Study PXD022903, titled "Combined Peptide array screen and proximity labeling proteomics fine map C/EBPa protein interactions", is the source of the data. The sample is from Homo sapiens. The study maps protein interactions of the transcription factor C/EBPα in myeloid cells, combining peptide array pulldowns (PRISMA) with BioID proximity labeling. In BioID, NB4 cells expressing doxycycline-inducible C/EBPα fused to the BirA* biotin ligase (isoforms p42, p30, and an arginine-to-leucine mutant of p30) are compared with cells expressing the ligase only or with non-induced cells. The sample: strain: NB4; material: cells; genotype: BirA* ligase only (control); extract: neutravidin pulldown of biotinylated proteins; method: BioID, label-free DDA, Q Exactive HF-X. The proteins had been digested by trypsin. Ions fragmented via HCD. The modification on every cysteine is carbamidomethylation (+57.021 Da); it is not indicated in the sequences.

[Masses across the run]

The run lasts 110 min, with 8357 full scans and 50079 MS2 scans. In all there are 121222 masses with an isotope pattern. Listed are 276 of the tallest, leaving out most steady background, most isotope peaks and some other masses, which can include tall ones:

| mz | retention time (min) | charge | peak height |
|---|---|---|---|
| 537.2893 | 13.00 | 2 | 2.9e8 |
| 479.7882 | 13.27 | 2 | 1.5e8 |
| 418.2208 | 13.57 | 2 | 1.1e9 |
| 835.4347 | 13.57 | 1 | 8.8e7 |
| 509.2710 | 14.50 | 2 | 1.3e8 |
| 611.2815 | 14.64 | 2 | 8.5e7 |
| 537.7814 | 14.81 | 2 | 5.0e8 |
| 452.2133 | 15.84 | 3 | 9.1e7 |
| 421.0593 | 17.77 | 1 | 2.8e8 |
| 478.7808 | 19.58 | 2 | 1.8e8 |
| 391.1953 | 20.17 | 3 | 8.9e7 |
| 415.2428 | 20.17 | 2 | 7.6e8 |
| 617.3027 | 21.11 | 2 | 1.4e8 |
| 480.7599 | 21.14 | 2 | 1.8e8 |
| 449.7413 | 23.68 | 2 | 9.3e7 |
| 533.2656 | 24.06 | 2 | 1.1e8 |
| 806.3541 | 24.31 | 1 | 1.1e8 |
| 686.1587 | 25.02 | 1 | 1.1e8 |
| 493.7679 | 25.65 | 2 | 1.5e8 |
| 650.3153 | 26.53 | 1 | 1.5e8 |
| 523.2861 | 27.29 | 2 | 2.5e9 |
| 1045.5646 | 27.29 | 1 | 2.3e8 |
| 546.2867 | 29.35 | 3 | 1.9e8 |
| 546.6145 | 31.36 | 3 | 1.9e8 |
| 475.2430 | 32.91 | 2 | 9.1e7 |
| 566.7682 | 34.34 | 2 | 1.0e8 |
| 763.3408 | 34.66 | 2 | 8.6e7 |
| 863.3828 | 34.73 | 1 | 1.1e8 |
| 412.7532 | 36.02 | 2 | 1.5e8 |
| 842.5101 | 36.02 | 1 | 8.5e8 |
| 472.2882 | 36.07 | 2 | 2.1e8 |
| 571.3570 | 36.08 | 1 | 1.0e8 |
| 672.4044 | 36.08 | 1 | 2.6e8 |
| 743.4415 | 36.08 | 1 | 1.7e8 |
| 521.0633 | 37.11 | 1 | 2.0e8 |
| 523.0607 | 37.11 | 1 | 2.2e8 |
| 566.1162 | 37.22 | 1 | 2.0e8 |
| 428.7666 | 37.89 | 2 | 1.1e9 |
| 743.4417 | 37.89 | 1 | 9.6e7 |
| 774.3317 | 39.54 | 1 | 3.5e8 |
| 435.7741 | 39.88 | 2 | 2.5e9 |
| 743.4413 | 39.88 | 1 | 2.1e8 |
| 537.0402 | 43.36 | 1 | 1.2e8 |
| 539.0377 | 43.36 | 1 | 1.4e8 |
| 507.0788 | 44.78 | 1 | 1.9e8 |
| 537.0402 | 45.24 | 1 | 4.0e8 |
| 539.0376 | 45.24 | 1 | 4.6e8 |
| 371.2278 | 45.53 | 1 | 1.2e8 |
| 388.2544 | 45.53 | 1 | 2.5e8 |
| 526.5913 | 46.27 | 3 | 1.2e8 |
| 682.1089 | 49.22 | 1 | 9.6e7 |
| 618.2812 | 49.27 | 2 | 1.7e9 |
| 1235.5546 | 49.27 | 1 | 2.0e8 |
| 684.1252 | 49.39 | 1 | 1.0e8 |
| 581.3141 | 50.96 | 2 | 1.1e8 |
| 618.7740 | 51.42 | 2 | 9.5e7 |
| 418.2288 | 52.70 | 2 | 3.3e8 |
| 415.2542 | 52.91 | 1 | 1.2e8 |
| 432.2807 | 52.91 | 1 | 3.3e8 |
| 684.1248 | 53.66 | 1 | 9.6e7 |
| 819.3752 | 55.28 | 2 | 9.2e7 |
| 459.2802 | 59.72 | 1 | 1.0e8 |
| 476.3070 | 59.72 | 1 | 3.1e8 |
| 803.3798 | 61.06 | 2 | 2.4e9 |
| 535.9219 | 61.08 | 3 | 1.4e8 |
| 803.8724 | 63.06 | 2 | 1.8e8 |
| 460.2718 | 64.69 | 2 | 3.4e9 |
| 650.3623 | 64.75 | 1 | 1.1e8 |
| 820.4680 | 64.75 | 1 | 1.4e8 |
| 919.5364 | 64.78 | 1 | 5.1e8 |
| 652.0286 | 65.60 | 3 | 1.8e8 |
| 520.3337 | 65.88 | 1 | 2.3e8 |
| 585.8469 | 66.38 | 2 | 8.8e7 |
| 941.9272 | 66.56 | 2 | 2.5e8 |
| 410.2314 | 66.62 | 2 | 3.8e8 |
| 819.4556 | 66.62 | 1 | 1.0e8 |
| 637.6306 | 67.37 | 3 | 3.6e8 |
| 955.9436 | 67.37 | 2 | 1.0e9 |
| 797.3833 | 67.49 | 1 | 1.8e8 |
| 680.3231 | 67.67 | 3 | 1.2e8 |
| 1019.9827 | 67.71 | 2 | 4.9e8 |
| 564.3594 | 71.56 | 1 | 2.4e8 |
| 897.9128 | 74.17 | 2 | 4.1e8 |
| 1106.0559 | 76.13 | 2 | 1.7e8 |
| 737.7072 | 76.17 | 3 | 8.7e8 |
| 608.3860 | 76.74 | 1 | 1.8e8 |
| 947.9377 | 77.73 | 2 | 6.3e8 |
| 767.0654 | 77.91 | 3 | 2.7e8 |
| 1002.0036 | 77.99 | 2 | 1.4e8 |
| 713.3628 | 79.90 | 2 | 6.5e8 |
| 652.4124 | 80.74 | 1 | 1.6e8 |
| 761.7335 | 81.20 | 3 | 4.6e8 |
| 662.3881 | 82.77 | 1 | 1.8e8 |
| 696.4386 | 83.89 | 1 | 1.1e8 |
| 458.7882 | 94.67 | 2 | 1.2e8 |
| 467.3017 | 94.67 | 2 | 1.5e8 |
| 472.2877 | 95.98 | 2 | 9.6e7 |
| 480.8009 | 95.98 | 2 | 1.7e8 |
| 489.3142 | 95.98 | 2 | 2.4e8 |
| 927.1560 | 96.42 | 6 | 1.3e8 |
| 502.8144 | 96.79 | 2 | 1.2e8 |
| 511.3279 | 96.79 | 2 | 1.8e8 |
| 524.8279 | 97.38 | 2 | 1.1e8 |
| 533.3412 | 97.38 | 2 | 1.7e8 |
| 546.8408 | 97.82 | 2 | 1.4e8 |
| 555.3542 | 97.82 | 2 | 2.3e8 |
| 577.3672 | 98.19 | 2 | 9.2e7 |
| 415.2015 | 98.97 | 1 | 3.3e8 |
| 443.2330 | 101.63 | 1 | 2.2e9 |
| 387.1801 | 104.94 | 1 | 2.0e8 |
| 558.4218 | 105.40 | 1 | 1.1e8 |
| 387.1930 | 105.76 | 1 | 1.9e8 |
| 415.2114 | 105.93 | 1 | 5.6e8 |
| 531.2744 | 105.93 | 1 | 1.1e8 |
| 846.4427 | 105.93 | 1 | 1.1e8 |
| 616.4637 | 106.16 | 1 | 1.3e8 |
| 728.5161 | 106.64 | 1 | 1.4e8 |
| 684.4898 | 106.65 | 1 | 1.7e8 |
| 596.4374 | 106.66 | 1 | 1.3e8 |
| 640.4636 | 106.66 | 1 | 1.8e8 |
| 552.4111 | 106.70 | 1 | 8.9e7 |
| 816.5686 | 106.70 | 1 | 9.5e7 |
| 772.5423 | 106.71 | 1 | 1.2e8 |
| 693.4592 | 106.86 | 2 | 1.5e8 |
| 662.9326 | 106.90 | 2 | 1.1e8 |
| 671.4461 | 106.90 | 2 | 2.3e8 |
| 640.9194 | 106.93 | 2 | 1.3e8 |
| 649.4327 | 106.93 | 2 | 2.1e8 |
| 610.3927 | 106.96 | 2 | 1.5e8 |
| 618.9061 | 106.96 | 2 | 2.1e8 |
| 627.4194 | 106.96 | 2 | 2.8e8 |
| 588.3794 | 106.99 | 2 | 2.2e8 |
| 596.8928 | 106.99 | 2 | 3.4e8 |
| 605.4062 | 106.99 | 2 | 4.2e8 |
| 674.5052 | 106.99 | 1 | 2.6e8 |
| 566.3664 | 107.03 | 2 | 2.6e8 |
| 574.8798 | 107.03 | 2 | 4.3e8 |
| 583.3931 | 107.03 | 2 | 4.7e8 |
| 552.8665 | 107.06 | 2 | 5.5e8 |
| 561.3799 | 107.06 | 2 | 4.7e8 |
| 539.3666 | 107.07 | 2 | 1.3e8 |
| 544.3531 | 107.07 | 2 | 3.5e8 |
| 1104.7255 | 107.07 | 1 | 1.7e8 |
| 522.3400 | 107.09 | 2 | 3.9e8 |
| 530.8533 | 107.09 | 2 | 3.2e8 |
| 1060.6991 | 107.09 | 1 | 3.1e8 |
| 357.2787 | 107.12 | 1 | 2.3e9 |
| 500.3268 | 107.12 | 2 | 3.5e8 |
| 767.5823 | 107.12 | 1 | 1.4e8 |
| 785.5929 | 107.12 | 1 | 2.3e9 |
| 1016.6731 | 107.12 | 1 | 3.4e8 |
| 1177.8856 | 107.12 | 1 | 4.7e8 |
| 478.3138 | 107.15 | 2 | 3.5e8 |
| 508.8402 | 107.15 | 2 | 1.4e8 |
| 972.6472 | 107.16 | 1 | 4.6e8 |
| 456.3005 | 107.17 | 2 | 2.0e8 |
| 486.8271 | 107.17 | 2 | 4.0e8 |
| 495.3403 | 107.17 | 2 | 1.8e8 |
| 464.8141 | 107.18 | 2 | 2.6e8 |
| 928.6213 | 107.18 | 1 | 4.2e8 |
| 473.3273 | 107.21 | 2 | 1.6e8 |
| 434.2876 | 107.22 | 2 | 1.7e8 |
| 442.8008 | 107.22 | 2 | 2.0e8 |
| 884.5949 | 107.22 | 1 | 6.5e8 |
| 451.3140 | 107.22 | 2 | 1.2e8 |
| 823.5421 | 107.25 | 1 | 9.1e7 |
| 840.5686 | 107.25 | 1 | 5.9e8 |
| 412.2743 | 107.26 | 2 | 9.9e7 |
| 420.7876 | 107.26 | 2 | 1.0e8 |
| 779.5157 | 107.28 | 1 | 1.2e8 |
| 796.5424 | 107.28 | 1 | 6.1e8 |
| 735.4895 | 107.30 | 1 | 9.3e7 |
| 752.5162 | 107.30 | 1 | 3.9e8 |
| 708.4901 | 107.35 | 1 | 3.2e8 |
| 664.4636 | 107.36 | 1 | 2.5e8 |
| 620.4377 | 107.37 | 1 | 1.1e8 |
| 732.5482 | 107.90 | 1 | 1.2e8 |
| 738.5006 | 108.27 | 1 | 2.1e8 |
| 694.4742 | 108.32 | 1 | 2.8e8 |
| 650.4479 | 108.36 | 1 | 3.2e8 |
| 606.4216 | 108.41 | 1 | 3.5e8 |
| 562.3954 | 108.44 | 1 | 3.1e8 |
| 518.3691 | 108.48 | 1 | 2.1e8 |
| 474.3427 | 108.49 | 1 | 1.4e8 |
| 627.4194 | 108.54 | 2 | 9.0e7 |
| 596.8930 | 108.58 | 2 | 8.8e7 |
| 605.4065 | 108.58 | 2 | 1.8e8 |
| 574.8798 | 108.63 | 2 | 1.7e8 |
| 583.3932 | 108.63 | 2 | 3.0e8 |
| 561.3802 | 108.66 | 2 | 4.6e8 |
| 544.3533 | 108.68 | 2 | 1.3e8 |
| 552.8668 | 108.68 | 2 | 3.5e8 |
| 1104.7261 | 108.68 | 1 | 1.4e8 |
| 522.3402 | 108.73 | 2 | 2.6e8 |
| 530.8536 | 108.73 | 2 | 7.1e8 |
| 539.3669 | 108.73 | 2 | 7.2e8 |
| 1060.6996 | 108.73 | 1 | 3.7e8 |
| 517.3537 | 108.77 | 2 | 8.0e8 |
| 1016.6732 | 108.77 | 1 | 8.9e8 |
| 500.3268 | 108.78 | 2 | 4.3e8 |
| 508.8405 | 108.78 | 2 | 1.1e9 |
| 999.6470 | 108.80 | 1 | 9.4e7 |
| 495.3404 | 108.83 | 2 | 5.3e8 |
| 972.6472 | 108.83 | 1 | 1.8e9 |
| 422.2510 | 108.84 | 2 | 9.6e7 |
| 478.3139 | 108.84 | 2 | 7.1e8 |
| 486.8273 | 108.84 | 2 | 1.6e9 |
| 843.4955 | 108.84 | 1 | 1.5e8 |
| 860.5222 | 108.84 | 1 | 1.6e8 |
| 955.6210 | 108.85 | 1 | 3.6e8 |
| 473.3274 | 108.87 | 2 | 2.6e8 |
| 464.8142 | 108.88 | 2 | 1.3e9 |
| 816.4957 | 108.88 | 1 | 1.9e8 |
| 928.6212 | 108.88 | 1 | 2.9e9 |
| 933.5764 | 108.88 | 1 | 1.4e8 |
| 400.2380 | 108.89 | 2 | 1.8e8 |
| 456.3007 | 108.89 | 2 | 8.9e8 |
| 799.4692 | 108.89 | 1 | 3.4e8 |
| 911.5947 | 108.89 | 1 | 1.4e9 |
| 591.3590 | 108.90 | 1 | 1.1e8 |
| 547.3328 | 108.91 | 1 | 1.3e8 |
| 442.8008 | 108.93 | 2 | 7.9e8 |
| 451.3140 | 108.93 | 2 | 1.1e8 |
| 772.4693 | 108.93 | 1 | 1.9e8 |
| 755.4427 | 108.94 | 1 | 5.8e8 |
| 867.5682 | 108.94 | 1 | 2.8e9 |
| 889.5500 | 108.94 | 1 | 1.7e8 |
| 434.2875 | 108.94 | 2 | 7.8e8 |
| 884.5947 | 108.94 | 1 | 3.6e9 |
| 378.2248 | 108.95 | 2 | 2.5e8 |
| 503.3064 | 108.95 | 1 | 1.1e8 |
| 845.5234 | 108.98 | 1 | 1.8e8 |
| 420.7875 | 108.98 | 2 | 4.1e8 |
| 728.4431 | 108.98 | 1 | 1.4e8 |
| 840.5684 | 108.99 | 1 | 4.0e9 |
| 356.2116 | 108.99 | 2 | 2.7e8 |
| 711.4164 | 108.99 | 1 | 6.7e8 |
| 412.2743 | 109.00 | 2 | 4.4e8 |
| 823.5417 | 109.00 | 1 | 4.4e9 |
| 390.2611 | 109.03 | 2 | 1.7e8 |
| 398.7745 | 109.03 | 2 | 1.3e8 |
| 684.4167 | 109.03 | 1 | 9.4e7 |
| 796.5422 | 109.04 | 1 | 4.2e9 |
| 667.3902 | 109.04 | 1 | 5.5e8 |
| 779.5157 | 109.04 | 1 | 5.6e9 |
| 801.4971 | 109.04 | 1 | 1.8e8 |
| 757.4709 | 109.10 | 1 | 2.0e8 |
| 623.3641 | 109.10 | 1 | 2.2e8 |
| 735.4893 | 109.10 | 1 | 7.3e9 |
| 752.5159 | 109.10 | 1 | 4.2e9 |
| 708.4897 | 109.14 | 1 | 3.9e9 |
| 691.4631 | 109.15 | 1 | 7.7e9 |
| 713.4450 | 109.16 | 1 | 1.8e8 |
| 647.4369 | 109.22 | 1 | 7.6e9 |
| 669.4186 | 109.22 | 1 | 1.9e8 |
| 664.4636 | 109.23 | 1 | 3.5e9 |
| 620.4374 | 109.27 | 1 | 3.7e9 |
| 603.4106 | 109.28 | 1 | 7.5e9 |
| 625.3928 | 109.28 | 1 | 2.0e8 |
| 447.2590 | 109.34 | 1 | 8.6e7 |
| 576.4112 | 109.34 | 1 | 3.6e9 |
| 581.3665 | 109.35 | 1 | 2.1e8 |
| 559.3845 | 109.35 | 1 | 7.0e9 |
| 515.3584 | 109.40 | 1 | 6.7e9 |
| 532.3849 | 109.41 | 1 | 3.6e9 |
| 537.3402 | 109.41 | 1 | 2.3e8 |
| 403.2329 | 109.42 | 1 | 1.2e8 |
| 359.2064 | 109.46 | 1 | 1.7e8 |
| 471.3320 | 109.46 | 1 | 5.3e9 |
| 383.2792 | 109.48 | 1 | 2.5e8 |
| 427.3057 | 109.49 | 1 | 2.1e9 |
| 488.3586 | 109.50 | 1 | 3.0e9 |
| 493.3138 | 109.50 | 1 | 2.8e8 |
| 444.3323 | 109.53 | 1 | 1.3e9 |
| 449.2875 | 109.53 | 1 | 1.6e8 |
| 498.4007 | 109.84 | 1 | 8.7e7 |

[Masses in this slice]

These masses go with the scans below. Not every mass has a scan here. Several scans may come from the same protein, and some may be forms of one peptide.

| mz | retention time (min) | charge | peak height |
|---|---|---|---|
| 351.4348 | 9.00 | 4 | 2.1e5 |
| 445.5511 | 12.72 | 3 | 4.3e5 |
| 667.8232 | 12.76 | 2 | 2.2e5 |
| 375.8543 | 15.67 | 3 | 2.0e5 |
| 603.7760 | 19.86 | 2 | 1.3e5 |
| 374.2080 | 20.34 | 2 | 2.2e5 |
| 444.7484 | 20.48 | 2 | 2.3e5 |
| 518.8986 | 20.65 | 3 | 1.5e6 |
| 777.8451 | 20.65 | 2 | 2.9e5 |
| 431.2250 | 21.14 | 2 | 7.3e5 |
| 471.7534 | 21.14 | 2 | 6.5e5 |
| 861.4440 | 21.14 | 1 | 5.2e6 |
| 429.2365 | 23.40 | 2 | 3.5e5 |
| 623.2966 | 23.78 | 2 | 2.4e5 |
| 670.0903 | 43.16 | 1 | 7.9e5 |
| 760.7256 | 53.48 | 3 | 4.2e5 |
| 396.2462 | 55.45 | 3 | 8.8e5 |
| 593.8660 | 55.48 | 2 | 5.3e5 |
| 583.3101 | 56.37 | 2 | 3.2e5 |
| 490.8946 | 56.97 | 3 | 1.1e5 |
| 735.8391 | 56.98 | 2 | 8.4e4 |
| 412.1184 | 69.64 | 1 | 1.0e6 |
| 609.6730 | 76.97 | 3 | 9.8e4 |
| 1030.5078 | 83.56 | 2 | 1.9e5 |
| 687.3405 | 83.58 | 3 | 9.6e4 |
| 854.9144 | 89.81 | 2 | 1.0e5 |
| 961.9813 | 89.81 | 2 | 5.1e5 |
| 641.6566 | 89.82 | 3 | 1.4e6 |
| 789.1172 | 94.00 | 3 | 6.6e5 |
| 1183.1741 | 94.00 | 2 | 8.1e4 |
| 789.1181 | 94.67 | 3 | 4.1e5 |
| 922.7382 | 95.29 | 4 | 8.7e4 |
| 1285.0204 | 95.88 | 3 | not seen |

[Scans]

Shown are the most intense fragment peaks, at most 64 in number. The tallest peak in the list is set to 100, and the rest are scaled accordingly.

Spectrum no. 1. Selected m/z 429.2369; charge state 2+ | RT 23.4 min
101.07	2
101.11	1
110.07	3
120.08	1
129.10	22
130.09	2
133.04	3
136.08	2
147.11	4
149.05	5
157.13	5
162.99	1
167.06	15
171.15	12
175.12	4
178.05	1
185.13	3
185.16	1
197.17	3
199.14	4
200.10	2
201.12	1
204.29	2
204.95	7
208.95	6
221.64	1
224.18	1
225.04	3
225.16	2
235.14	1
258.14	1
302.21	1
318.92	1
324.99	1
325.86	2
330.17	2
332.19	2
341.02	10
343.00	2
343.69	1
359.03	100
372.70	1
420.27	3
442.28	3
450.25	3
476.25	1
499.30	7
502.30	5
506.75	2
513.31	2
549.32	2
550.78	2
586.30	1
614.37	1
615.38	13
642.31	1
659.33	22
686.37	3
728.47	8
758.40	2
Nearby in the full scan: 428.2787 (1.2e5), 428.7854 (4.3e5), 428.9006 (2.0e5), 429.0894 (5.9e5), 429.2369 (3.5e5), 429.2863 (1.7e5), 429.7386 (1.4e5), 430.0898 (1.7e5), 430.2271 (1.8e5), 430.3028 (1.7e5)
Top hit: VVCGPGLR
Assignment confidence: confident
From: Exosome complex component RRP40 (EXOSC3, Q9NQT5)
Fragment ions: 133.04 [immonium C(cam)], 171.15 [a2], 175.12 [y1], 199.14 [b2], 221.64 [y4++], 330.17 [y6++], 442.28 [y4], 499.30 [y5], 642.31 [y6-NH3], 659.33 [y6], 758.40 [y7]

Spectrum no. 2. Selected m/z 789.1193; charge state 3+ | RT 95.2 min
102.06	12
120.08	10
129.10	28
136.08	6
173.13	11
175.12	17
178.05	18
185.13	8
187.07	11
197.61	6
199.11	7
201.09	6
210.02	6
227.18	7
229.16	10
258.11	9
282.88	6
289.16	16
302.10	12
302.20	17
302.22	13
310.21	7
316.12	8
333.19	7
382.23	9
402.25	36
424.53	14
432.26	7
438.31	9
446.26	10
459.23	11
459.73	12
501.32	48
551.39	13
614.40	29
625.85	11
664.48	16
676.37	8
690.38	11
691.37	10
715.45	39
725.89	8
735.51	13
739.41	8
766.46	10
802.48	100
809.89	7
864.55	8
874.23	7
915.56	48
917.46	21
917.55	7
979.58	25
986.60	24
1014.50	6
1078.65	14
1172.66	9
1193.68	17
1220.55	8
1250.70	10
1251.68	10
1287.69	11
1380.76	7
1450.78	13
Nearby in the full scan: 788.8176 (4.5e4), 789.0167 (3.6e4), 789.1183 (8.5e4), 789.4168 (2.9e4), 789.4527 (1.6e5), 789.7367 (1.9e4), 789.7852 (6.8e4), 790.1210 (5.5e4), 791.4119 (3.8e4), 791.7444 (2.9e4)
Top hit: KPLVIIAEDVDGEALSTLVLNR
Assignment confidence: confident
From: 60 kDa heat shock protein, mitochondrial (HSPD1, P10809)
Fragment ions: 102.06 [immonium E], 175.12 [y1], 185.13 [internal IA], 187.07 [internal GE], 201.09 [internal AE], 227.18 [internal II], 258.11 [internal GEA], 289.16 [y2], 302.10 [internal DGE], 310.21 [internal PLV], 316.12 [internal AED], 402.25 [y3], 438.31 [b4], 501.32 [y4], 551.39 [b5], 614.40 [y5], 625.85 [b12++], 664.48 [b6], 676.37 [y19+++], 690.38 [b13++], 715.45 [y6], 725.89 [b14++], 735.51 [b7], 802.48 [y7], 864.55 [b8], 915.56 [y8], 979.58 [b9], 986.60 [y9], 1078.65 [b10], 1172.66 [y11], 1193.68 [b11], 1250.70 [b12], 1287.69 [y12], 1450.78 [b14]

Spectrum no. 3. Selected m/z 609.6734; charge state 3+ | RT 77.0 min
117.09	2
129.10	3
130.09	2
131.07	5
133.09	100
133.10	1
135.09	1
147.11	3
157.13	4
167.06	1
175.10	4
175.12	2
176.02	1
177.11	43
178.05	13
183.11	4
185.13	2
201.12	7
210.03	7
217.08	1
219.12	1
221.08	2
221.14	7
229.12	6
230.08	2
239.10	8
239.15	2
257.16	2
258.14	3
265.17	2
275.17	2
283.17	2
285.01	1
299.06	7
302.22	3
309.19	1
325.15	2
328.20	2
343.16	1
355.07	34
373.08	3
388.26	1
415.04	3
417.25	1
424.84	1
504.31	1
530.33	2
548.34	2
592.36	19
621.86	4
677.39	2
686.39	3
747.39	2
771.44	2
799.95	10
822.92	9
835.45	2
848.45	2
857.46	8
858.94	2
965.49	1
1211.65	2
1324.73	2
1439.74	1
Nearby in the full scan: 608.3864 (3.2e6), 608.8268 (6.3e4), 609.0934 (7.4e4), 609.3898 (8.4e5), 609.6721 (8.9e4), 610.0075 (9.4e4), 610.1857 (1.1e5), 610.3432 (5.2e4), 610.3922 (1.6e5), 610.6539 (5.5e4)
Top hit: LDGGIEPYRLPEVIQK
Assignment confidence: confident
From: REST corepressor 1 (RCOR1, Q9UKL0)
Fragment ions: 129.10 [y1-H2O], 130.09 [y1-NH3], 147.11 [y1], 201.12 [a2], 229.12 [b2], 257.16 [y2-H2O], 258.14 [a3], 275.17 [y2], 325.15 [b4-H2O], 343.16 [b4], 388.26 [y3], 621.86 [y10++], 686.39 [y11++], 771.44 [y13++], 799.95 [y14++], 848.45 [y15-H2O++], 857.46 [y15++], 1211.65 [b11]

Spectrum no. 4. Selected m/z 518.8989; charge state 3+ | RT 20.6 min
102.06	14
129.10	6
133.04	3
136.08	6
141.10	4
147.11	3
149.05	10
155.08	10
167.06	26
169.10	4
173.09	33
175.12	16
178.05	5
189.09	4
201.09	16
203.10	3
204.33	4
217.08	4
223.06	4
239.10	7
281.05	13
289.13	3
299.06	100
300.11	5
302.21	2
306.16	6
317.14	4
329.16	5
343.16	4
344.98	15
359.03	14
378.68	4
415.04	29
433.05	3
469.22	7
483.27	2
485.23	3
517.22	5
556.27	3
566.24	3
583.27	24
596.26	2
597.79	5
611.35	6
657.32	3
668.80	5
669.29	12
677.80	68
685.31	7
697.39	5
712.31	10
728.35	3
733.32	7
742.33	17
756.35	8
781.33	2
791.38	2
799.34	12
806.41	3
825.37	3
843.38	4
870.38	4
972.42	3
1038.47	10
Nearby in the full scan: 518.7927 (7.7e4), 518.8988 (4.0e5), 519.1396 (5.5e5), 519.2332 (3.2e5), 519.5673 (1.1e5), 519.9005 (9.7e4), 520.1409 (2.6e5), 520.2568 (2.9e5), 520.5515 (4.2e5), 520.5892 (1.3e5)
Top hit: AECRPAASENYMR
Assignment confidence: confident
From: General transcription factor IIF subunit 2 (GTF2F2, P13984)
Fragment ions: 102.06 [immonium E], 133.04 [immonium C(cam)], 136.08 [immonium Y], 141.10 [internal PA-CO], 169.10 [internal PA], 173.09 [a2], 175.12 [y1], 189.09 [internal SE-CO], 201.09 [b2], 217.08 [internal SE], 289.13 [y2-NH3], 306.16 [y2], 317.14 [internal CR], 343.16 [b6++], 378.68 [b7++], 469.22 [y3], 485.23 [internal CRPA], 517.22 [b4], 566.24 [y4-NH3], 583.27 [y4], 596.26 [b5-H2O], 597.79 [y10++], 657.32 [a6], 668.80 [y11-H2O++], 669.29 [y11-NH3++], 677.80 [y11++], 685.31 [b6], 712.31 [y5], 728.35 [a7], 733.32 [y12-H2O++], 742.33 [y12++], 756.35 [b7], 781.33 [y6-H2O], 799.34 [y6], 825.37 [b8-H2O], 843.38 [b8], 870.38 [y7], 972.42 [b9], 1038.47 [y9]

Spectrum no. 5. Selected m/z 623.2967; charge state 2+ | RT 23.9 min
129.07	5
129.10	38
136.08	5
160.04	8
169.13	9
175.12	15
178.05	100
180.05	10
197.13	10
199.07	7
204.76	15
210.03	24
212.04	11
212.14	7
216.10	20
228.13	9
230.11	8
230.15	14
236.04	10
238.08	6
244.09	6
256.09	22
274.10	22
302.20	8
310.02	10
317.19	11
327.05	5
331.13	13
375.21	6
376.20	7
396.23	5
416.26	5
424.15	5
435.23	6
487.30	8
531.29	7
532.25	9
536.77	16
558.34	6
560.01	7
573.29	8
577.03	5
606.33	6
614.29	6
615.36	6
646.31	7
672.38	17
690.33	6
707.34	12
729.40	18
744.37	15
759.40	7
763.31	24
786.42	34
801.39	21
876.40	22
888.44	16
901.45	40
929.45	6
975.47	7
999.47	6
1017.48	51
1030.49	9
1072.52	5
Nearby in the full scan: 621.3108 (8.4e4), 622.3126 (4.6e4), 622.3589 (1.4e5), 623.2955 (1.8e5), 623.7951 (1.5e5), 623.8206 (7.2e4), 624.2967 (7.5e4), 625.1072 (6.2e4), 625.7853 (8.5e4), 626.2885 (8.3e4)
Top hit: (+42.01)-SSGADGGGGAAVAAR
Assignment confidence: confident
From: EEF1A lysine methyltransferase 2 (EEF1AKMT2, Q5JPI9)
Fragment ions: 175.12 [y1], 199.07 [b2-H2O], 216.10 [internal SGA], 244.09 [internal GAD], 256.09 [b3-H2O], 274.10 [b3], 317.19 [y3], 331.13 [internal SGAD], 416.26 [y4], 487.30 [y5], 558.34 [y6], 614.29 [prec-H2O++], 615.36 [y7], 672.38 [y8], 729.40 [y9], 786.42 [y10], 901.45 [y11]

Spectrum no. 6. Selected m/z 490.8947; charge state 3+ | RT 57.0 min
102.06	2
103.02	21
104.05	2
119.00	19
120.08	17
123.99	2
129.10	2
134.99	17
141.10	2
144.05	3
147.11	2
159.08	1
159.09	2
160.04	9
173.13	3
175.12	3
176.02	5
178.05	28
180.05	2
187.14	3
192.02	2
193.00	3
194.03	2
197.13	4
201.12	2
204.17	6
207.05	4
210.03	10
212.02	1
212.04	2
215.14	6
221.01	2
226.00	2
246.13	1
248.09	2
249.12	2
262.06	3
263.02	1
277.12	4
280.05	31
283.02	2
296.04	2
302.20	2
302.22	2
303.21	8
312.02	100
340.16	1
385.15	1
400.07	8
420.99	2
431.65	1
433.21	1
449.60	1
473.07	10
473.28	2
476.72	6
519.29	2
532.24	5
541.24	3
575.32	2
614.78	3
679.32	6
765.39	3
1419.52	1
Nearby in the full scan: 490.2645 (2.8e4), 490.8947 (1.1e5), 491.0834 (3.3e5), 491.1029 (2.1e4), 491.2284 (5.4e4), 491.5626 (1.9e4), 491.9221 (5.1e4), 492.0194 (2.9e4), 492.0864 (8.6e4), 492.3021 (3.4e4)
Top hit: ELFESWCTDKR
Assignment confidence: confident
From: Cleavage and polyadenylation specificity factor subunit 3 (CPSF3, Q9UKF6)
Fragment ions: 102.06 [a1], 120.08 [immonium F], 159.09 [immonium W], 175.12 [y1], 215.14 [a2], 303.21 [y2], 340.16 [y5++], 433.21 [y6++], 476.72 [y7++], 519.29 [y4], 532.24 [y8-H2O++], 541.24 [y8++], 614.78 [y9++], 679.32 [y5]

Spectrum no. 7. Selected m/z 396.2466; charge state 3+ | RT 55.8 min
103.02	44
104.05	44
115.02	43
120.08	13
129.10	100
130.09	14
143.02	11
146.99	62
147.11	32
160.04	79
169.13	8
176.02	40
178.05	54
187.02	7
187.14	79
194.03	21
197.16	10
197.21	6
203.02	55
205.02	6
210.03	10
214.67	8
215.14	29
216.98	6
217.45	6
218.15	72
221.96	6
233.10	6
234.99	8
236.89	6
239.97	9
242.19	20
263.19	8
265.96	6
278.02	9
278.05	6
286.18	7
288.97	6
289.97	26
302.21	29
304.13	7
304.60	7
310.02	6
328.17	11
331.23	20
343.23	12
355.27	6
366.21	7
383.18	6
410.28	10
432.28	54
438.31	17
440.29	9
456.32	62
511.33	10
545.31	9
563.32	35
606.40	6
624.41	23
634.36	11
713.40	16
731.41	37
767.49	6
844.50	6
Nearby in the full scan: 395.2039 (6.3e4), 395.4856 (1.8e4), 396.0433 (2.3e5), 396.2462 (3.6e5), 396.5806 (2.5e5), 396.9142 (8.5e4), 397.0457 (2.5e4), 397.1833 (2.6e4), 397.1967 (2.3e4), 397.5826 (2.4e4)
Top hit: TLKIPAMTIAK
Assignment confidence: confident
From: 60 kDa heat shock protein, mitochondrial (HSPD1, P10809)
Fragment ions: 104.05 [immonium M], 129.10 [y1-H2O], 130.09 [y1-NH3], 147.11 [y1], 187.14 [a2], 215.14 [b2], 218.15 [y2], 233.10 [internal MT], 242.19 [internal LK], 286.18 [internal TIA], 304.13 [internal AMT], 331.23 [y3], 343.23 [b3], 355.27 [internal LKI], 366.21 [y7++], 410.28 [internal KIPA], 432.28 [y4], 438.31 [b4-H2O], 456.32 [b4], 545.31 [y5-H2O], 563.32 [y5], 606.40 [b6-H2O], 624.41 [b6], 634.36 [y6], 713.40 [y7-H2O], 731.41 [y7], 844.50 [y8]

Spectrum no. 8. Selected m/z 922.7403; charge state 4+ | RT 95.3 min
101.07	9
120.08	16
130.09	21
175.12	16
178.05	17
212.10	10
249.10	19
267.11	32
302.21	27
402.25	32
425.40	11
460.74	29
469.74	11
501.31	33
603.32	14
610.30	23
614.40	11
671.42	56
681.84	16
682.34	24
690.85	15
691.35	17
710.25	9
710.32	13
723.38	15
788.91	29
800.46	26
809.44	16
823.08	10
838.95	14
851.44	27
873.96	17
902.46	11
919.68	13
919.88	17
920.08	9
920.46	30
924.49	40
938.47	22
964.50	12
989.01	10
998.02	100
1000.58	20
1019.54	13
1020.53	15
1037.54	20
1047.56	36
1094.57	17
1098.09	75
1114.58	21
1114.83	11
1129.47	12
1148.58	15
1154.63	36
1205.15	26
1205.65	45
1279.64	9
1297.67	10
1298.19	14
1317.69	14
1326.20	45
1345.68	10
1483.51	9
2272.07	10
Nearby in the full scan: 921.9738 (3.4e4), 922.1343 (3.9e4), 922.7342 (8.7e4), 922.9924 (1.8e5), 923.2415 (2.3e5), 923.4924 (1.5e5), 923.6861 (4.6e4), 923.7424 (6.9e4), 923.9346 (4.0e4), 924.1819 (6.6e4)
Top hit: EHPFVLQSVGGQTLTVFTESSSDKLSLEGIVVQR
Assignment confidence: confident
From: General transcription factor IIF subunit 2 (GTF2F2, P13984)
Fragment ions: 101.07 [immonium Q], 120.08 [immonium F], 175.12 [y1], 249.10 [b2-H2O], 267.11 [b2], 402.25 [y3], 460.74 [b8-H2O++], 469.74 [b8++], 501.31 [y4], 610.30 [b5], 614.40 [y5], 671.42 [y6], 681.84 [b13-H2O++], 682.34 [b13-H2O++ M+1], 690.85 [b13++], 691.35 [b13++ M+1], 723.38 [b6], 788.91 [b15-H2O++], 800.46 [y7], 809.44 [y15++], 851.44 [b7], 873.96 [y16++], 920.46 [b8-H2O], 924.49 [y17++], 938.47 [b8], 998.02 [y18++], 1000.58 [y9], 1019.54 [b9-H2O], 1037.54 [b9], 1047.56 [y19++], 1094.57 [b10], 1098.09 [y20++], 1154.63 [y21++], 1205.15 [y22++], 1205.65 [y22++ M+1], 1279.64 [b12], 1317.69 [y25-NH3++], 1326.20 [y25++]

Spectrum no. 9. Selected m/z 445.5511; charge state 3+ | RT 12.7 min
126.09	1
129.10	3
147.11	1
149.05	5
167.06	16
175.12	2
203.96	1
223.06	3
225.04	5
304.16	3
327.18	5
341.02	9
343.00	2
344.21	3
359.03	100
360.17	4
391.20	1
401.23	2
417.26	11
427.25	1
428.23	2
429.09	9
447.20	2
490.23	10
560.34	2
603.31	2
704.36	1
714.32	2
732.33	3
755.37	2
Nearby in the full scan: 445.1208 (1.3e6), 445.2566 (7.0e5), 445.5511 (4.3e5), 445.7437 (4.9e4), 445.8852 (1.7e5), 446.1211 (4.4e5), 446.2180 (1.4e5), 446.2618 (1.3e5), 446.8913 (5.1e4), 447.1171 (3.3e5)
Top hit: KGTCPSTLGEER
Assignment confidence: fairly confident
From: Probable thioesterase PNKD (PNKD, Q8N490)
Fragment ions: 175.12 [y1], 304.16 [y2], 447.20 [b4], 490.23 [y4], 603.31 [y5], 704.36 [y6], 714.32 [b7-H2O], 732.33 [b7]

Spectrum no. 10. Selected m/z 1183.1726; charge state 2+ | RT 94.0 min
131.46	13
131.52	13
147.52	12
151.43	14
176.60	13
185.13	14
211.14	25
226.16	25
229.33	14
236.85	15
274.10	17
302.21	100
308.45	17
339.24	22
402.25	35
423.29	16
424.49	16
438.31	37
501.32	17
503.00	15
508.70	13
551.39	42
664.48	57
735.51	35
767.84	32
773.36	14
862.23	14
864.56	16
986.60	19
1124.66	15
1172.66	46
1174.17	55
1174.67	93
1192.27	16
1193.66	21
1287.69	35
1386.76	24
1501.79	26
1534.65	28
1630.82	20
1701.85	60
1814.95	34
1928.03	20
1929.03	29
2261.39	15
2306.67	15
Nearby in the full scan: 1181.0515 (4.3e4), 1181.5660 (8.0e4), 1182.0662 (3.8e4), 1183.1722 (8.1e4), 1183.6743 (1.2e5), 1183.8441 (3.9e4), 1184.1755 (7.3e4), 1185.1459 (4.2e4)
The same neutral mass as scan 2, at another charge. Shared peaks include that scan's b6, b7, b8, y3, y4, y9, y11 and y12.
Top hit: KPLVIIAEDVDGEALSTLVLNR
Assignment confidence: confident
From: 60 kDa heat shock protein, mitochondrial (HSPD1, P10809)
Fragment ions: 211.14 [internal PL], 226.16 [b2], 339.24 [b3], 402.25 [y3], 423.29 [internal PLVI], 438.31 [b4], 501.32 [y4], 551.39 [b5], 664.48 [b6], 735.51 [b7], 864.56 [b8], 986.60 [y9], 1172.66 [y11], 1174.17 [prec-H2O++], 1174.67 [prec-NH3++], 1287.69 [y12], 1386.76 [y13], 1501.79 [y14], 1630.82 [y15], 1701.85 [y16], 1814.95 [y17], 1928.03 [y18], 1929.03 [y18 M+1]

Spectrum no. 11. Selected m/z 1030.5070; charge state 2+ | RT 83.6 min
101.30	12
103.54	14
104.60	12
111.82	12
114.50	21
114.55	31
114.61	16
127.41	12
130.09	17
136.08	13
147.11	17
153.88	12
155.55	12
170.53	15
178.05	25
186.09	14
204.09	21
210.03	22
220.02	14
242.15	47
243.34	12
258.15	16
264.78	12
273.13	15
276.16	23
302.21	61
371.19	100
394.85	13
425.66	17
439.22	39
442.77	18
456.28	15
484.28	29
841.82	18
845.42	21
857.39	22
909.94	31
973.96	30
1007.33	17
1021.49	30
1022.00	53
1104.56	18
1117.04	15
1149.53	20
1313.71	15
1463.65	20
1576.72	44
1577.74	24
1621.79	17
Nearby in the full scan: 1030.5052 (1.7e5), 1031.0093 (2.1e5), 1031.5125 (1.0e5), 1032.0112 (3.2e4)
Top hit: IQEIIEQLDVTTSEYEK + a sodium ion in place of a proton (+21.982 Da) (site open)
Assignment confidence: fairly confident
From: 60 kDa heat shock protein, mitochondrial (HSPD1, P10809)
Fragment ions: 130.09 [y1-NH3], 136.08 [immonium Y], 147.11 [y1], 242.15 [b2], 258.15 [y2-H2O], 276.16 [y2], 371.19 [b3], 439.22 [y3], 456.28 [a4], 484.28 [b4], 845.42 [y14++], 857.39 [y7], 909.94 [y15++], 973.96 [y16++], 1021.49 [prec-H2O++], 1022.00 [prec-NH3++], 1104.56 [b9], 1463.65 [y12], 1576.72 [y13], 1621.79 [b14]

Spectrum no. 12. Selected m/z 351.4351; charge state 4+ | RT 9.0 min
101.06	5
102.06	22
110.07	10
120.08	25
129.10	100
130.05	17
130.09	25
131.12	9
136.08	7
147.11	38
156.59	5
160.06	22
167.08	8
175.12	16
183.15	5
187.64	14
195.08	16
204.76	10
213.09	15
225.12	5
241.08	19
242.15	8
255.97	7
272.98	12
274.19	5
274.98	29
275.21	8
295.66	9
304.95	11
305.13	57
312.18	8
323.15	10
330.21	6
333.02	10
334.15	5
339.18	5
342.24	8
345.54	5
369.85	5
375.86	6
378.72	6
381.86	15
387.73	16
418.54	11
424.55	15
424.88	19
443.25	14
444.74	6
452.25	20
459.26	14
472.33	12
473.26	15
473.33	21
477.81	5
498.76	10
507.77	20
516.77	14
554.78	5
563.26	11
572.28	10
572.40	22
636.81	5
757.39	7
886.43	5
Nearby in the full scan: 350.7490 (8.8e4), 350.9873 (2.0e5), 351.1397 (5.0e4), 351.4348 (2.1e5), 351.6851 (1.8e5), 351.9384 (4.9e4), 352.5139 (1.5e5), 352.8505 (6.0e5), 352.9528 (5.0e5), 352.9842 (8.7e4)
Top hit: LQEEEDREVKK
Assignment confidence: confident
From: Ras association domain-containing protein 2 (RASSF2, P50749)
Fragment ions: 102.06 [immonium E], 129.10 [y1-H2O], 130.09 [y1-NH3], 147.11 [y1], 187.64 [y3++], 225.12 [b2-NH3], 242.15 [b2], 275.21 [y2], 330.21 [y5++], 378.72 [y6-H2O++], 387.73 [y6++], 443.25 [y7-H2O++], 452.25 [y7++], 507.77 [y8-H2O++], 516.77 [y8++], 572.28 [y9-H2O++], 636.81 [y10-NH3++]

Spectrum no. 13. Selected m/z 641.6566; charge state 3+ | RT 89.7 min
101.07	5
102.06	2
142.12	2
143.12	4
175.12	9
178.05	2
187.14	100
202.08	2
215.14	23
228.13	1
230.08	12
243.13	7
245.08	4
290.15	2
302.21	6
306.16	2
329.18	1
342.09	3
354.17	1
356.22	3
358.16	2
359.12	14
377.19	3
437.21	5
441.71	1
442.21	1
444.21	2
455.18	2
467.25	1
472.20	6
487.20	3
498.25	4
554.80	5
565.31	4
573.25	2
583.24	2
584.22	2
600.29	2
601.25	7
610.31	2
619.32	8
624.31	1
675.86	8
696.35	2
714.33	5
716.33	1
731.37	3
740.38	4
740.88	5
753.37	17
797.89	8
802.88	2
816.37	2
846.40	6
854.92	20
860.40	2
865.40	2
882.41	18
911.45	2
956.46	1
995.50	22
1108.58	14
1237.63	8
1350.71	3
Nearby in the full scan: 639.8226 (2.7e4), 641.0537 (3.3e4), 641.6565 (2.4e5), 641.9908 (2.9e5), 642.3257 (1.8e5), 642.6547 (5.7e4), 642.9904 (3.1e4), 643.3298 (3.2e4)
Top hit: TLNDELEIIEGMKFDR
Assignment confidence: confident
From: 60 kDa heat shock protein, mitochondrial (HSPD1, P10809)
Fragment ions: 102.06 [immonium E], 175.12 [y1], 187.14 [a2], 202.08 [internal ND-CO], 215.14 [b2], 228.13 [internal LN], 230.08 [internal ND], 243.13 [internal EL], 245.08 [internal DE], 290.15 [y2], 329.18 [b3], 356.22 [internal LEI], 358.16 [internal DEL], 359.12 [internal NDE], 377.19 [y6++], 437.21 [y3], 441.71 [y7++], 442.21 [y7++ M+1], 444.21 [b4], 472.20 [internal LNDE], 487.20 [internal DELE], 498.25 [y8++], 554.80 [y9++], 565.31 [y4], 573.25 [b5], 610.31 [y10-H2O++], 619.32 [y10++], 675.86 [y11++], 696.35 [y5], 731.37 [y12-H2O++], 740.38 [y12++], 740.88 [y12++ M+1], 753.37 [y6], 797.89 [y13++], 846.40 [y14-NH3++], 854.92 [y14++], 882.41 [y7], 911.45 [y15++], 995.50 [y8], 1108.58 [y9], 1237.63 [y10], 1350.71 [y11]

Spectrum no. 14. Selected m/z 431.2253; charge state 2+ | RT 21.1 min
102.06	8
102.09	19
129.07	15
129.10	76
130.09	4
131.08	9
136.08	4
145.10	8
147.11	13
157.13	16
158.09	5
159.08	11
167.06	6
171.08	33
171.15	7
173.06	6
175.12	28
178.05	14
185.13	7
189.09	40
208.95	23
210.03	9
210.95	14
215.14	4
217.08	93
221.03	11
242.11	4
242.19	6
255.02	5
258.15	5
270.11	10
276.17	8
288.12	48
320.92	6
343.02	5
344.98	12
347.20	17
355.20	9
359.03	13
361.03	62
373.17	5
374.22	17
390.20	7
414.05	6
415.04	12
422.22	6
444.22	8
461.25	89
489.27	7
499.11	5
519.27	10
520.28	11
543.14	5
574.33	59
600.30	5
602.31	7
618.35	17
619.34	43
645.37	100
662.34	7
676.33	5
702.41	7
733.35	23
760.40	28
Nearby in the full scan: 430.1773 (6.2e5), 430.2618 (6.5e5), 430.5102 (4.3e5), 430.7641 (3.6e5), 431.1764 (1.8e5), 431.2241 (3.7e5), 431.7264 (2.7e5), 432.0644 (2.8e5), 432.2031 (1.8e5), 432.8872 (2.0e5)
Top hit: TDALNATR
Assignment confidence: confident
From: 60 kDa heat shock protein, mitochondrial (HSPD1, P10809)
Fragment ions: 157.13 [internal AL-CO], 158.09 [y1-NH3], 175.12 [y1], 185.13 [internal AL], 189.09 [a2], 217.08 [b2], 270.11 [b3-H2O], 276.17 [y2], 288.12 [b3], 347.20 [y3], 422.22 [prec-H2O++], 444.22 [y4-NH3], 461.25 [y4], 574.33 [y5], 645.37 [y6], 760.40 [y7]

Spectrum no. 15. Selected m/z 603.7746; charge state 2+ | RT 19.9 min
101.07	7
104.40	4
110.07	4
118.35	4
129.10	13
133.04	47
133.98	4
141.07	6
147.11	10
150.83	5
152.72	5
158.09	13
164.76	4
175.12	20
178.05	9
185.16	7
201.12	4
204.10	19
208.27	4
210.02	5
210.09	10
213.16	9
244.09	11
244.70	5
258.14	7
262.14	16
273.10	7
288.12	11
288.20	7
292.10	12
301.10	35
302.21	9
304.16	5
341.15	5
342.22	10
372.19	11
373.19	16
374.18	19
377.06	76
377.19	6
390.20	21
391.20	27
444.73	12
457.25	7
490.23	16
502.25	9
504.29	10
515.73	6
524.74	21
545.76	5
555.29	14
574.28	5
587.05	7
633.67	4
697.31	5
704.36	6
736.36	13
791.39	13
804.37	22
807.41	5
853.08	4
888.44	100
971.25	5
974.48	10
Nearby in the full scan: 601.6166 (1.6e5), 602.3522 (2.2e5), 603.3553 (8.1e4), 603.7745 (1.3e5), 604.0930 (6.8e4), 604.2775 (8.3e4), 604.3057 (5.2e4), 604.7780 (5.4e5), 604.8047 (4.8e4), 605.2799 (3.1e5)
Against scan 9, the neutral mass is about 128.10 Da lighter. Shared peaks include that scan's y1, y2, y4 and y6.
Top hit: GTCPSTLGEER
Assignment confidence: confident
From: Probable thioesterase PNKD (PNKD, Q8N490)
Fragment ions: 133.04 [immonium C(cam)], 141.07 [b2-H2O], 158.09 [y1-NH3], 175.12 [y1], 301.10 [b3-H2O], 304.16 [y2], 444.73 [y8++], 490.23 [y4], 515.73 [y9-H2O++], 524.74 [y9++], 704.36 [y6], 791.39 [y7], 888.44 [y8]

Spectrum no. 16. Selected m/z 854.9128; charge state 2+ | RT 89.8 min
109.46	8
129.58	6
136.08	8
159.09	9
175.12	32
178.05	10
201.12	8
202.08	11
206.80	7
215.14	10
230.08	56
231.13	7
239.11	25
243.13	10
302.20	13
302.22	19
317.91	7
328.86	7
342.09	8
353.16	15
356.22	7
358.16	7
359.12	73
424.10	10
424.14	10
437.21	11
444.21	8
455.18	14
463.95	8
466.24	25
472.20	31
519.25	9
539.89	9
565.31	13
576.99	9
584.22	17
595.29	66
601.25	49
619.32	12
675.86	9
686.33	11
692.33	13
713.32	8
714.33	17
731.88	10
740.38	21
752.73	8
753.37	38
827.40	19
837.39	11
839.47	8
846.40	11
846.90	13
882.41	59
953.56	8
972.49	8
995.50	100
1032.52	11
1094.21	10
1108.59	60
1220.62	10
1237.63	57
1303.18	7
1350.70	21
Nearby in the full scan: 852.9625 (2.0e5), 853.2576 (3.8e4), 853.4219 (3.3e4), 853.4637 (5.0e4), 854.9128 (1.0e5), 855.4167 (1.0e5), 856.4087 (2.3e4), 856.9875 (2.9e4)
Against scan 13, the neutral mass is about 214.14 Da lighter. The two peak together, so the shorter may have broken off the longer in the ion source. Shared peaks include that scan's y7, y8, y9, y10, y10++, y11, y11++ and y12++. Moved by the same mass: that scan's b4 to 230.08 (b2 here), b5 to 359.12 (b3 here).
Top hit: NDELEIIEGMKFDR
Assignment confidence: confident
From: 60 kDa heat shock protein, mitochondrial (HSPD1, P10809)
Fragment ions: 175.12 [y1], 202.08 [a2], 215.14 [internal EL-CO], 230.08 [b2], 243.13 [internal EL], 342.09 [b3-NH3], 356.22 [internal LEI], 358.16 [internal DEL], 359.12 [b3], 437.21 [y3], 444.21 [a4], 455.18 [b4-NH3], 472.20 [b4], 565.31 [y4], 584.22 [b5-NH3], 601.25 [b5], 619.32 [y10++], 675.86 [y11++], 714.33 [b6], 740.38 [y12++], 753.37 [y6], 846.40 [prec-NH3++], 846.90 [prec-NH3++ M+1], 882.41 [y7], 995.50 [y8], 1108.59 [y9], 1237.63 [y10], 1350.70 [y11]

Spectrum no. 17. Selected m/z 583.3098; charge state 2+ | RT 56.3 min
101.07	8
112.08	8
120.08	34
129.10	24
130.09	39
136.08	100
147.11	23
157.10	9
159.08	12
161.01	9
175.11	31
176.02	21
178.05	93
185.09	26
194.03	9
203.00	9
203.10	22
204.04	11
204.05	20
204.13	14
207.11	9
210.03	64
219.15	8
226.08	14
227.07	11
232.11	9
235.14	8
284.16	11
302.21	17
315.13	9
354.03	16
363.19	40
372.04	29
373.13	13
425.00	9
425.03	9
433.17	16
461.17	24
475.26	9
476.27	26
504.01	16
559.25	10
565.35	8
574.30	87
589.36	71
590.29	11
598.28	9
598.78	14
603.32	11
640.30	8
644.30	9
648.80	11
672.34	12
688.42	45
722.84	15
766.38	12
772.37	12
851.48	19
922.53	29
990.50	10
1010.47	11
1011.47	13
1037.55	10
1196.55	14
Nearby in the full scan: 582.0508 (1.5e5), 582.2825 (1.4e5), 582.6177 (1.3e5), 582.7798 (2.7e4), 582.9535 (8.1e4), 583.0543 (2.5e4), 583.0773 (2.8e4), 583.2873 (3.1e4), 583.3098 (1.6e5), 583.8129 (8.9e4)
Top hit: QDAYVLLSEK
Assignment confidence: confident
From: 60 kDa heat shock protein, mitochondrial (HSPD1, P10809)
Fragment ions: 101.07 [a1], 129.10 [y1-H2O], 130.09 [y1-NH3], 136.08 [immonium Y], 147.11 [y1], 226.08 [b2-H2O], 227.07 [b2-NH3], 315.13 [b3], 363.19 [y3], 461.17 [b4-NH3], 476.27 [y4], 559.25 [b5-H2O], 574.30 [prec-H2O++], 589.36 [y5], 672.34 [b6-H2O], 688.42 [y6], 851.48 [y7], 922.53 [y8], 1037.55 [y9]

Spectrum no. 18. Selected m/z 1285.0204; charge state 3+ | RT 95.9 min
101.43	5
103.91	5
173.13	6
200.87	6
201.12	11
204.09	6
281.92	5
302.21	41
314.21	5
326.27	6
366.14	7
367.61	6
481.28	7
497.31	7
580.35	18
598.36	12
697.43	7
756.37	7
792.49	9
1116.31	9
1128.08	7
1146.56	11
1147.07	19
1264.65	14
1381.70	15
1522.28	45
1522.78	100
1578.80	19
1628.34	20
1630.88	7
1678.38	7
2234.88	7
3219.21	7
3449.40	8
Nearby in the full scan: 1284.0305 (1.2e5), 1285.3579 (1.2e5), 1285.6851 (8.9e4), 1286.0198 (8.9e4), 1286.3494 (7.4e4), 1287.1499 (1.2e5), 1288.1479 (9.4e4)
Top hit: TVLGQVVLPGEELLLPEQEDAEGPGGAVERPLSLNAR
Assignment confidence: tentative
From: Exosome complex component RRP40 (EXOSC3, Q9NQT5), if the peptide is right
Fragment ions: 173.13 [a2], 201.12 [b2], 314.21 [b3], 481.28 [b5-H2O], 580.35 [b6-H2O], 598.36 [b6], 697.43 [b7], 792.49 [b8-H2O], 1146.56 [y22++], 1147.07 [y22++ M+1], 1522.28 [y29++], 1522.78 [y29++ M+1], 1578.80 [y30++], 1628.34 [y31++]

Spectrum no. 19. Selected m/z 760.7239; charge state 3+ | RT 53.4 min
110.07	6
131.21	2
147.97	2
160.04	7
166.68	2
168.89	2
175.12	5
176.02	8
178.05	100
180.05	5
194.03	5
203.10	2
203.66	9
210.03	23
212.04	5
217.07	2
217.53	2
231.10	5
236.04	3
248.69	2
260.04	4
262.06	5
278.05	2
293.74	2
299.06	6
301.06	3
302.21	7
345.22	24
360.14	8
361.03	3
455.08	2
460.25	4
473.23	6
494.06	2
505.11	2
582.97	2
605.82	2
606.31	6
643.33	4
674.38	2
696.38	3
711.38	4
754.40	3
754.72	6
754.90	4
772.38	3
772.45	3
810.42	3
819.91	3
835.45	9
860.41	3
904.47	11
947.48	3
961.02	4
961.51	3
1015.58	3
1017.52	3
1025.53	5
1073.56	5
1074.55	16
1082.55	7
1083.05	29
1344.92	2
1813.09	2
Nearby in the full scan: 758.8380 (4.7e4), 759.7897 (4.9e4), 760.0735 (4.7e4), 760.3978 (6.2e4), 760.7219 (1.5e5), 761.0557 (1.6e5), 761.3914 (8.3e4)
Top hit: none found

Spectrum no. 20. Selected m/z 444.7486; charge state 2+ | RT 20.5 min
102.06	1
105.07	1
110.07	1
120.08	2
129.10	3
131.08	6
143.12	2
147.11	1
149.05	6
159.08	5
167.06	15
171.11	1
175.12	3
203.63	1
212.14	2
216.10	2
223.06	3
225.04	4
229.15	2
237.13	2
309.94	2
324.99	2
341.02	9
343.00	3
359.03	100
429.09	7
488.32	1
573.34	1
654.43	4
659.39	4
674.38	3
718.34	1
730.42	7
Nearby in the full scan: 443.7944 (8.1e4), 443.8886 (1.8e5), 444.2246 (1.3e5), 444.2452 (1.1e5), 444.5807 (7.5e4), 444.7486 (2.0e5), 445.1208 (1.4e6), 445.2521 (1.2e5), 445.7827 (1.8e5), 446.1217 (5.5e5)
Top hit: SAAGNSILR
Assignment confidence: fairly confident
From: GTPase IMAP family member 2 (GIMAP2, Q9UG22)
Fragment ions: 131.08 [a2], 159.08 [b2], 175.12 [y1], 488.32 [y4], 659.39 [y6], 730.42 [y7]

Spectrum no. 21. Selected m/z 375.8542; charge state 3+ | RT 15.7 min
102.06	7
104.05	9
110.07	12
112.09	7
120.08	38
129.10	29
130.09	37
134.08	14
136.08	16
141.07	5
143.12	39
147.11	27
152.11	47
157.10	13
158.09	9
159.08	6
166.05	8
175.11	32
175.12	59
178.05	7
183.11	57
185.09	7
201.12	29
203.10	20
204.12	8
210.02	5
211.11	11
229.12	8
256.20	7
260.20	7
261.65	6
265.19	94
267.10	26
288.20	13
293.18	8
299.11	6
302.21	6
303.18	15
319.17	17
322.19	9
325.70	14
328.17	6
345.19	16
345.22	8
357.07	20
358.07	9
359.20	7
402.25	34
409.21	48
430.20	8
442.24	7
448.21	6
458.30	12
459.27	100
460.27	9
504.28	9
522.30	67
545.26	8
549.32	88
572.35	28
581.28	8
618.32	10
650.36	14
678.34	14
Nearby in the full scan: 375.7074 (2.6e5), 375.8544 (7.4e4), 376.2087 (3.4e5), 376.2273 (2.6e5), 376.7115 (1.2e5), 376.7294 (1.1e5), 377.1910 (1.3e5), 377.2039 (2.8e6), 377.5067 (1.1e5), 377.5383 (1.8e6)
Top hit: ALHVCPESGR
Assignment confidence: fairly confident
From: Autophagy-related protein 2 homolog B (ATG2B, Q96BY7)
Fragment ions: 102.06 [immonium E], 110.07 [immonium H], 112.09 [immonium R-NH3], 158.09 [y1-NH3], 175.12 [y1], 319.17 [y3], 322.19 [b3], 430.20 [y4-H2O], 448.21 [y4], 545.26 [y5], 581.28 [b5], 678.34 [b6]

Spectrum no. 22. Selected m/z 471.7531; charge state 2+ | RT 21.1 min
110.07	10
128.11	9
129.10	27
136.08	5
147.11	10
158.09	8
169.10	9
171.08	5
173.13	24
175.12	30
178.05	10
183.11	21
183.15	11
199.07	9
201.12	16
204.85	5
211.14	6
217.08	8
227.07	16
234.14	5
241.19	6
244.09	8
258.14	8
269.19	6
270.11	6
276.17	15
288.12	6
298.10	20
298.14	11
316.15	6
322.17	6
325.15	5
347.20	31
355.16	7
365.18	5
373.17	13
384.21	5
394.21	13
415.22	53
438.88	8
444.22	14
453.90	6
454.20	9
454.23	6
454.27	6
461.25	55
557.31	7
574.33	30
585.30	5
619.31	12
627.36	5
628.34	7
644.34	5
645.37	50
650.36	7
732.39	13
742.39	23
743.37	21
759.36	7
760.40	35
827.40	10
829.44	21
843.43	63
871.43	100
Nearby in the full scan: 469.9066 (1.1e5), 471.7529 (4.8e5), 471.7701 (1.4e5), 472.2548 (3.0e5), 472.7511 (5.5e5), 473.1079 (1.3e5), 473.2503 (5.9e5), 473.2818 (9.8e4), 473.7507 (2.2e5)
Against scan 14, this peptide measures about 81.06 Da heavier. The two peak together, so the shorter may have broken off the longer in the ion source. Recurring here: scan 14's y1, y2, y3, y4, y5, y6 and y7. Moved by the same mass: that scan's b2 to 298.14 (b3 here).
Top hit: VT(-18.01)DALNATR
Assignment confidence: leaning
Competing matches: VTD(-18.01)ALNATR (doubtful)
Too few site-determining ions to place the modification firmly.
From: 60 kDa heat shock protein, mitochondrial (HSPD1, P10809)
Fragment ions for the first candidate: 158.09 [y1-NH3], 171.08 [internal T(-18.01)D-CO], 175.12 [y1], 183.11 [b2], 199.07 [internal T(-18.01)D], 270.11 [internal T(-18.01)DA], 276.17 [y2], 298.14 [b3], 347.20 [y3], 444.22 [y4-NH3], 461.25 [y4], 557.31 [y5-NH3], 574.33 [y5], 627.36 [y6-H2O], 628.34 [y6-NH3], 645.37 [y6], 742.39 [y7-H2O], 743.37 [y7-NH3], 760.40 [y7], 843.43 [y8]

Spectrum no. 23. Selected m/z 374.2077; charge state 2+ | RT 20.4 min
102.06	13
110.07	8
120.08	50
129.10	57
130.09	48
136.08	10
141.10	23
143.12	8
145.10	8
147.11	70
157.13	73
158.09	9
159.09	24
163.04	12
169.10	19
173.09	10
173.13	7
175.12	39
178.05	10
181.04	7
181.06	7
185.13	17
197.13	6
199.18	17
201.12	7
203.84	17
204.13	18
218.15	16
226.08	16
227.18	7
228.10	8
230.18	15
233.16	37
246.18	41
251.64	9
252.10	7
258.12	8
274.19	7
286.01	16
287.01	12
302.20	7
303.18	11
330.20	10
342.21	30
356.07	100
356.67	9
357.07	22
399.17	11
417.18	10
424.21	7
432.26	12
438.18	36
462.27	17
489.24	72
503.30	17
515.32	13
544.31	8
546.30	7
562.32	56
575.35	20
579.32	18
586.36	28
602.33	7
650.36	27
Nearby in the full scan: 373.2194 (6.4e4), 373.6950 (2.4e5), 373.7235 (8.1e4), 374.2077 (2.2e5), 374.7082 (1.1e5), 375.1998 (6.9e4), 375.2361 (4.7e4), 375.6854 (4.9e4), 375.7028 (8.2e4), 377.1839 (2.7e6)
Top hit: PAM(+15.99)TIAK
Assignment confidence: confident
From: 60 kDa heat shock protein, mitochondrial (HSPD1, P10809)
Fragment ions: 129.10 [y1-H2O], 130.09 [y1-NH3], 141.10 [a2], 147.11 [y1], 169.10 [b2], 201.12 [y2-NH3], 218.15 [y2], 342.21 [prec-CH4SO++], 399.17 [b4-H2O], 417.18 [b4], 515.32 [y5-CH4SO], 579.32 [y5], 586.36 [y6-CH4SO], 650.36 [y6]

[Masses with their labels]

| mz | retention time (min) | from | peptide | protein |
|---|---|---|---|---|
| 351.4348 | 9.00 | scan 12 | LQEEEDREVKK | RASSF2 |
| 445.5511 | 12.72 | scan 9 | KGTCPSTLGEER | PNKD |
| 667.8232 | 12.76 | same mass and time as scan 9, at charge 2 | KGTCPSTLGEER | PNKD |
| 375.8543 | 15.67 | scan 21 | ALHVCPESGR | ATG2B |
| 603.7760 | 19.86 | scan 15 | GTCPSTLGEER | PNKD |
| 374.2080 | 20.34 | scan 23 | PAM(+15.99)TIAK | HSPD1 |
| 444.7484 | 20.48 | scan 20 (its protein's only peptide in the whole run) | SAAGNSILR | GIMAP2 (rests on one peptide) |
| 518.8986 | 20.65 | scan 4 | AECRPAASENYMR | GTF2F2 |
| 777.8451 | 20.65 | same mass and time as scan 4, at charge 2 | AECRPAASENYMR | GTF2F2 |
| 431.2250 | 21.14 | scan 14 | TDALNATR | HSPD1 |
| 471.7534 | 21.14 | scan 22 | VT(-18.01)DALNATR (site uncertain) | HSPD1 |
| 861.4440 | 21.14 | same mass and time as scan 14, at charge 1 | TDALNATR | HSPD1 |
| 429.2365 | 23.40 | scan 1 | VVCGPGLR | EXOSC3 |
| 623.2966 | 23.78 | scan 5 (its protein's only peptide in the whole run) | (+42.01)-SSGADGGGGAAVAAR | EEF1AKMT2 (rests on one peptide) |
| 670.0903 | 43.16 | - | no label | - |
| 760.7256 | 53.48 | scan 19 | no label | - |
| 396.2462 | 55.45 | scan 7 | TLKIPAMTIAK | HSPD1 |
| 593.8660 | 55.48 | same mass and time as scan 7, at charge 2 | TLKIPAMTIAK | HSPD1 |
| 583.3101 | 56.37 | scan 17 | QDAYVLLSEK | HSPD1 |
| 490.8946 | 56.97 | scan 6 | ELFESWCTDKR | CPSF3 |
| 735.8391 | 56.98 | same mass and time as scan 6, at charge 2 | ELFESWCTDKR | CPSF3 |
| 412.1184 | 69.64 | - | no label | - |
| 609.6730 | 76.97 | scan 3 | LDGGIEPYRLPEVIQK | RCOR1 |
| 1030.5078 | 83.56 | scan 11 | IQEIIEQLDVTTSEYEK, carrying a sodium ion in place of a proton (+21.982 Da) at an undetermined site | HSPD1 |
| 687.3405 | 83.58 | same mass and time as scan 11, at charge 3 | IQEIIEQLDVTTSEYEK and a sodium ion in place of a proton (+21.982 Da), position not fixed by the fragments | HSPD1 |
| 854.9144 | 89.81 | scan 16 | NDELEIIEGMKFDR | HSPD1 |
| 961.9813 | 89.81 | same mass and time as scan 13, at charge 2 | TLNDELEIIEGMKFDR | HSPD1 |
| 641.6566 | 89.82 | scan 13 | TLNDELEIIEGMKFDR | HSPD1 |
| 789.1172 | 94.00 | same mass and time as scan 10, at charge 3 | KPLVIIAEDVDGEALSTLVLNR | HSPD1 |
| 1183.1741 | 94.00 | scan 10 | KPLVIIAEDVDGEALSTLVLNR | HSPD1 |
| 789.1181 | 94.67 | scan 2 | KPLVIIAEDVDGEALSTLVLNR | HSPD1 |
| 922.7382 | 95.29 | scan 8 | EHPFVLQSVGGQTLTVFTESSSDKLSLEGIVVQR | GTF2F2 |
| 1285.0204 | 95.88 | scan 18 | TVLGQVVLPGEELLLPEQEDAEGPGGAVERPLSLNAR (uncertain) | EXOSC3, if the peptide is right |

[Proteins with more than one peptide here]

- Scans 2, 7, 10, 11, 13, 14, 16, 17, 22 and 23: 9 peptides of 60 kDa heat shock protein, mitochondrial (HSPD1, P10809). These scans cover residues 206-221, 240-249, 269-290, 371-387, 421-429 and 471-481 of its 573 residues.
- Scans 4 and 8: 2 peptides of General transcription factor IIF subunit 2 (GTF2F2, P13984). These scans cover residues 80-126 of its 249 residues.
- Scans 9 and 15: 2 peptides of Probable thioesterase PNKD (PNKD, Q8N490). These scans cover residues 326-337 of its 385 residues.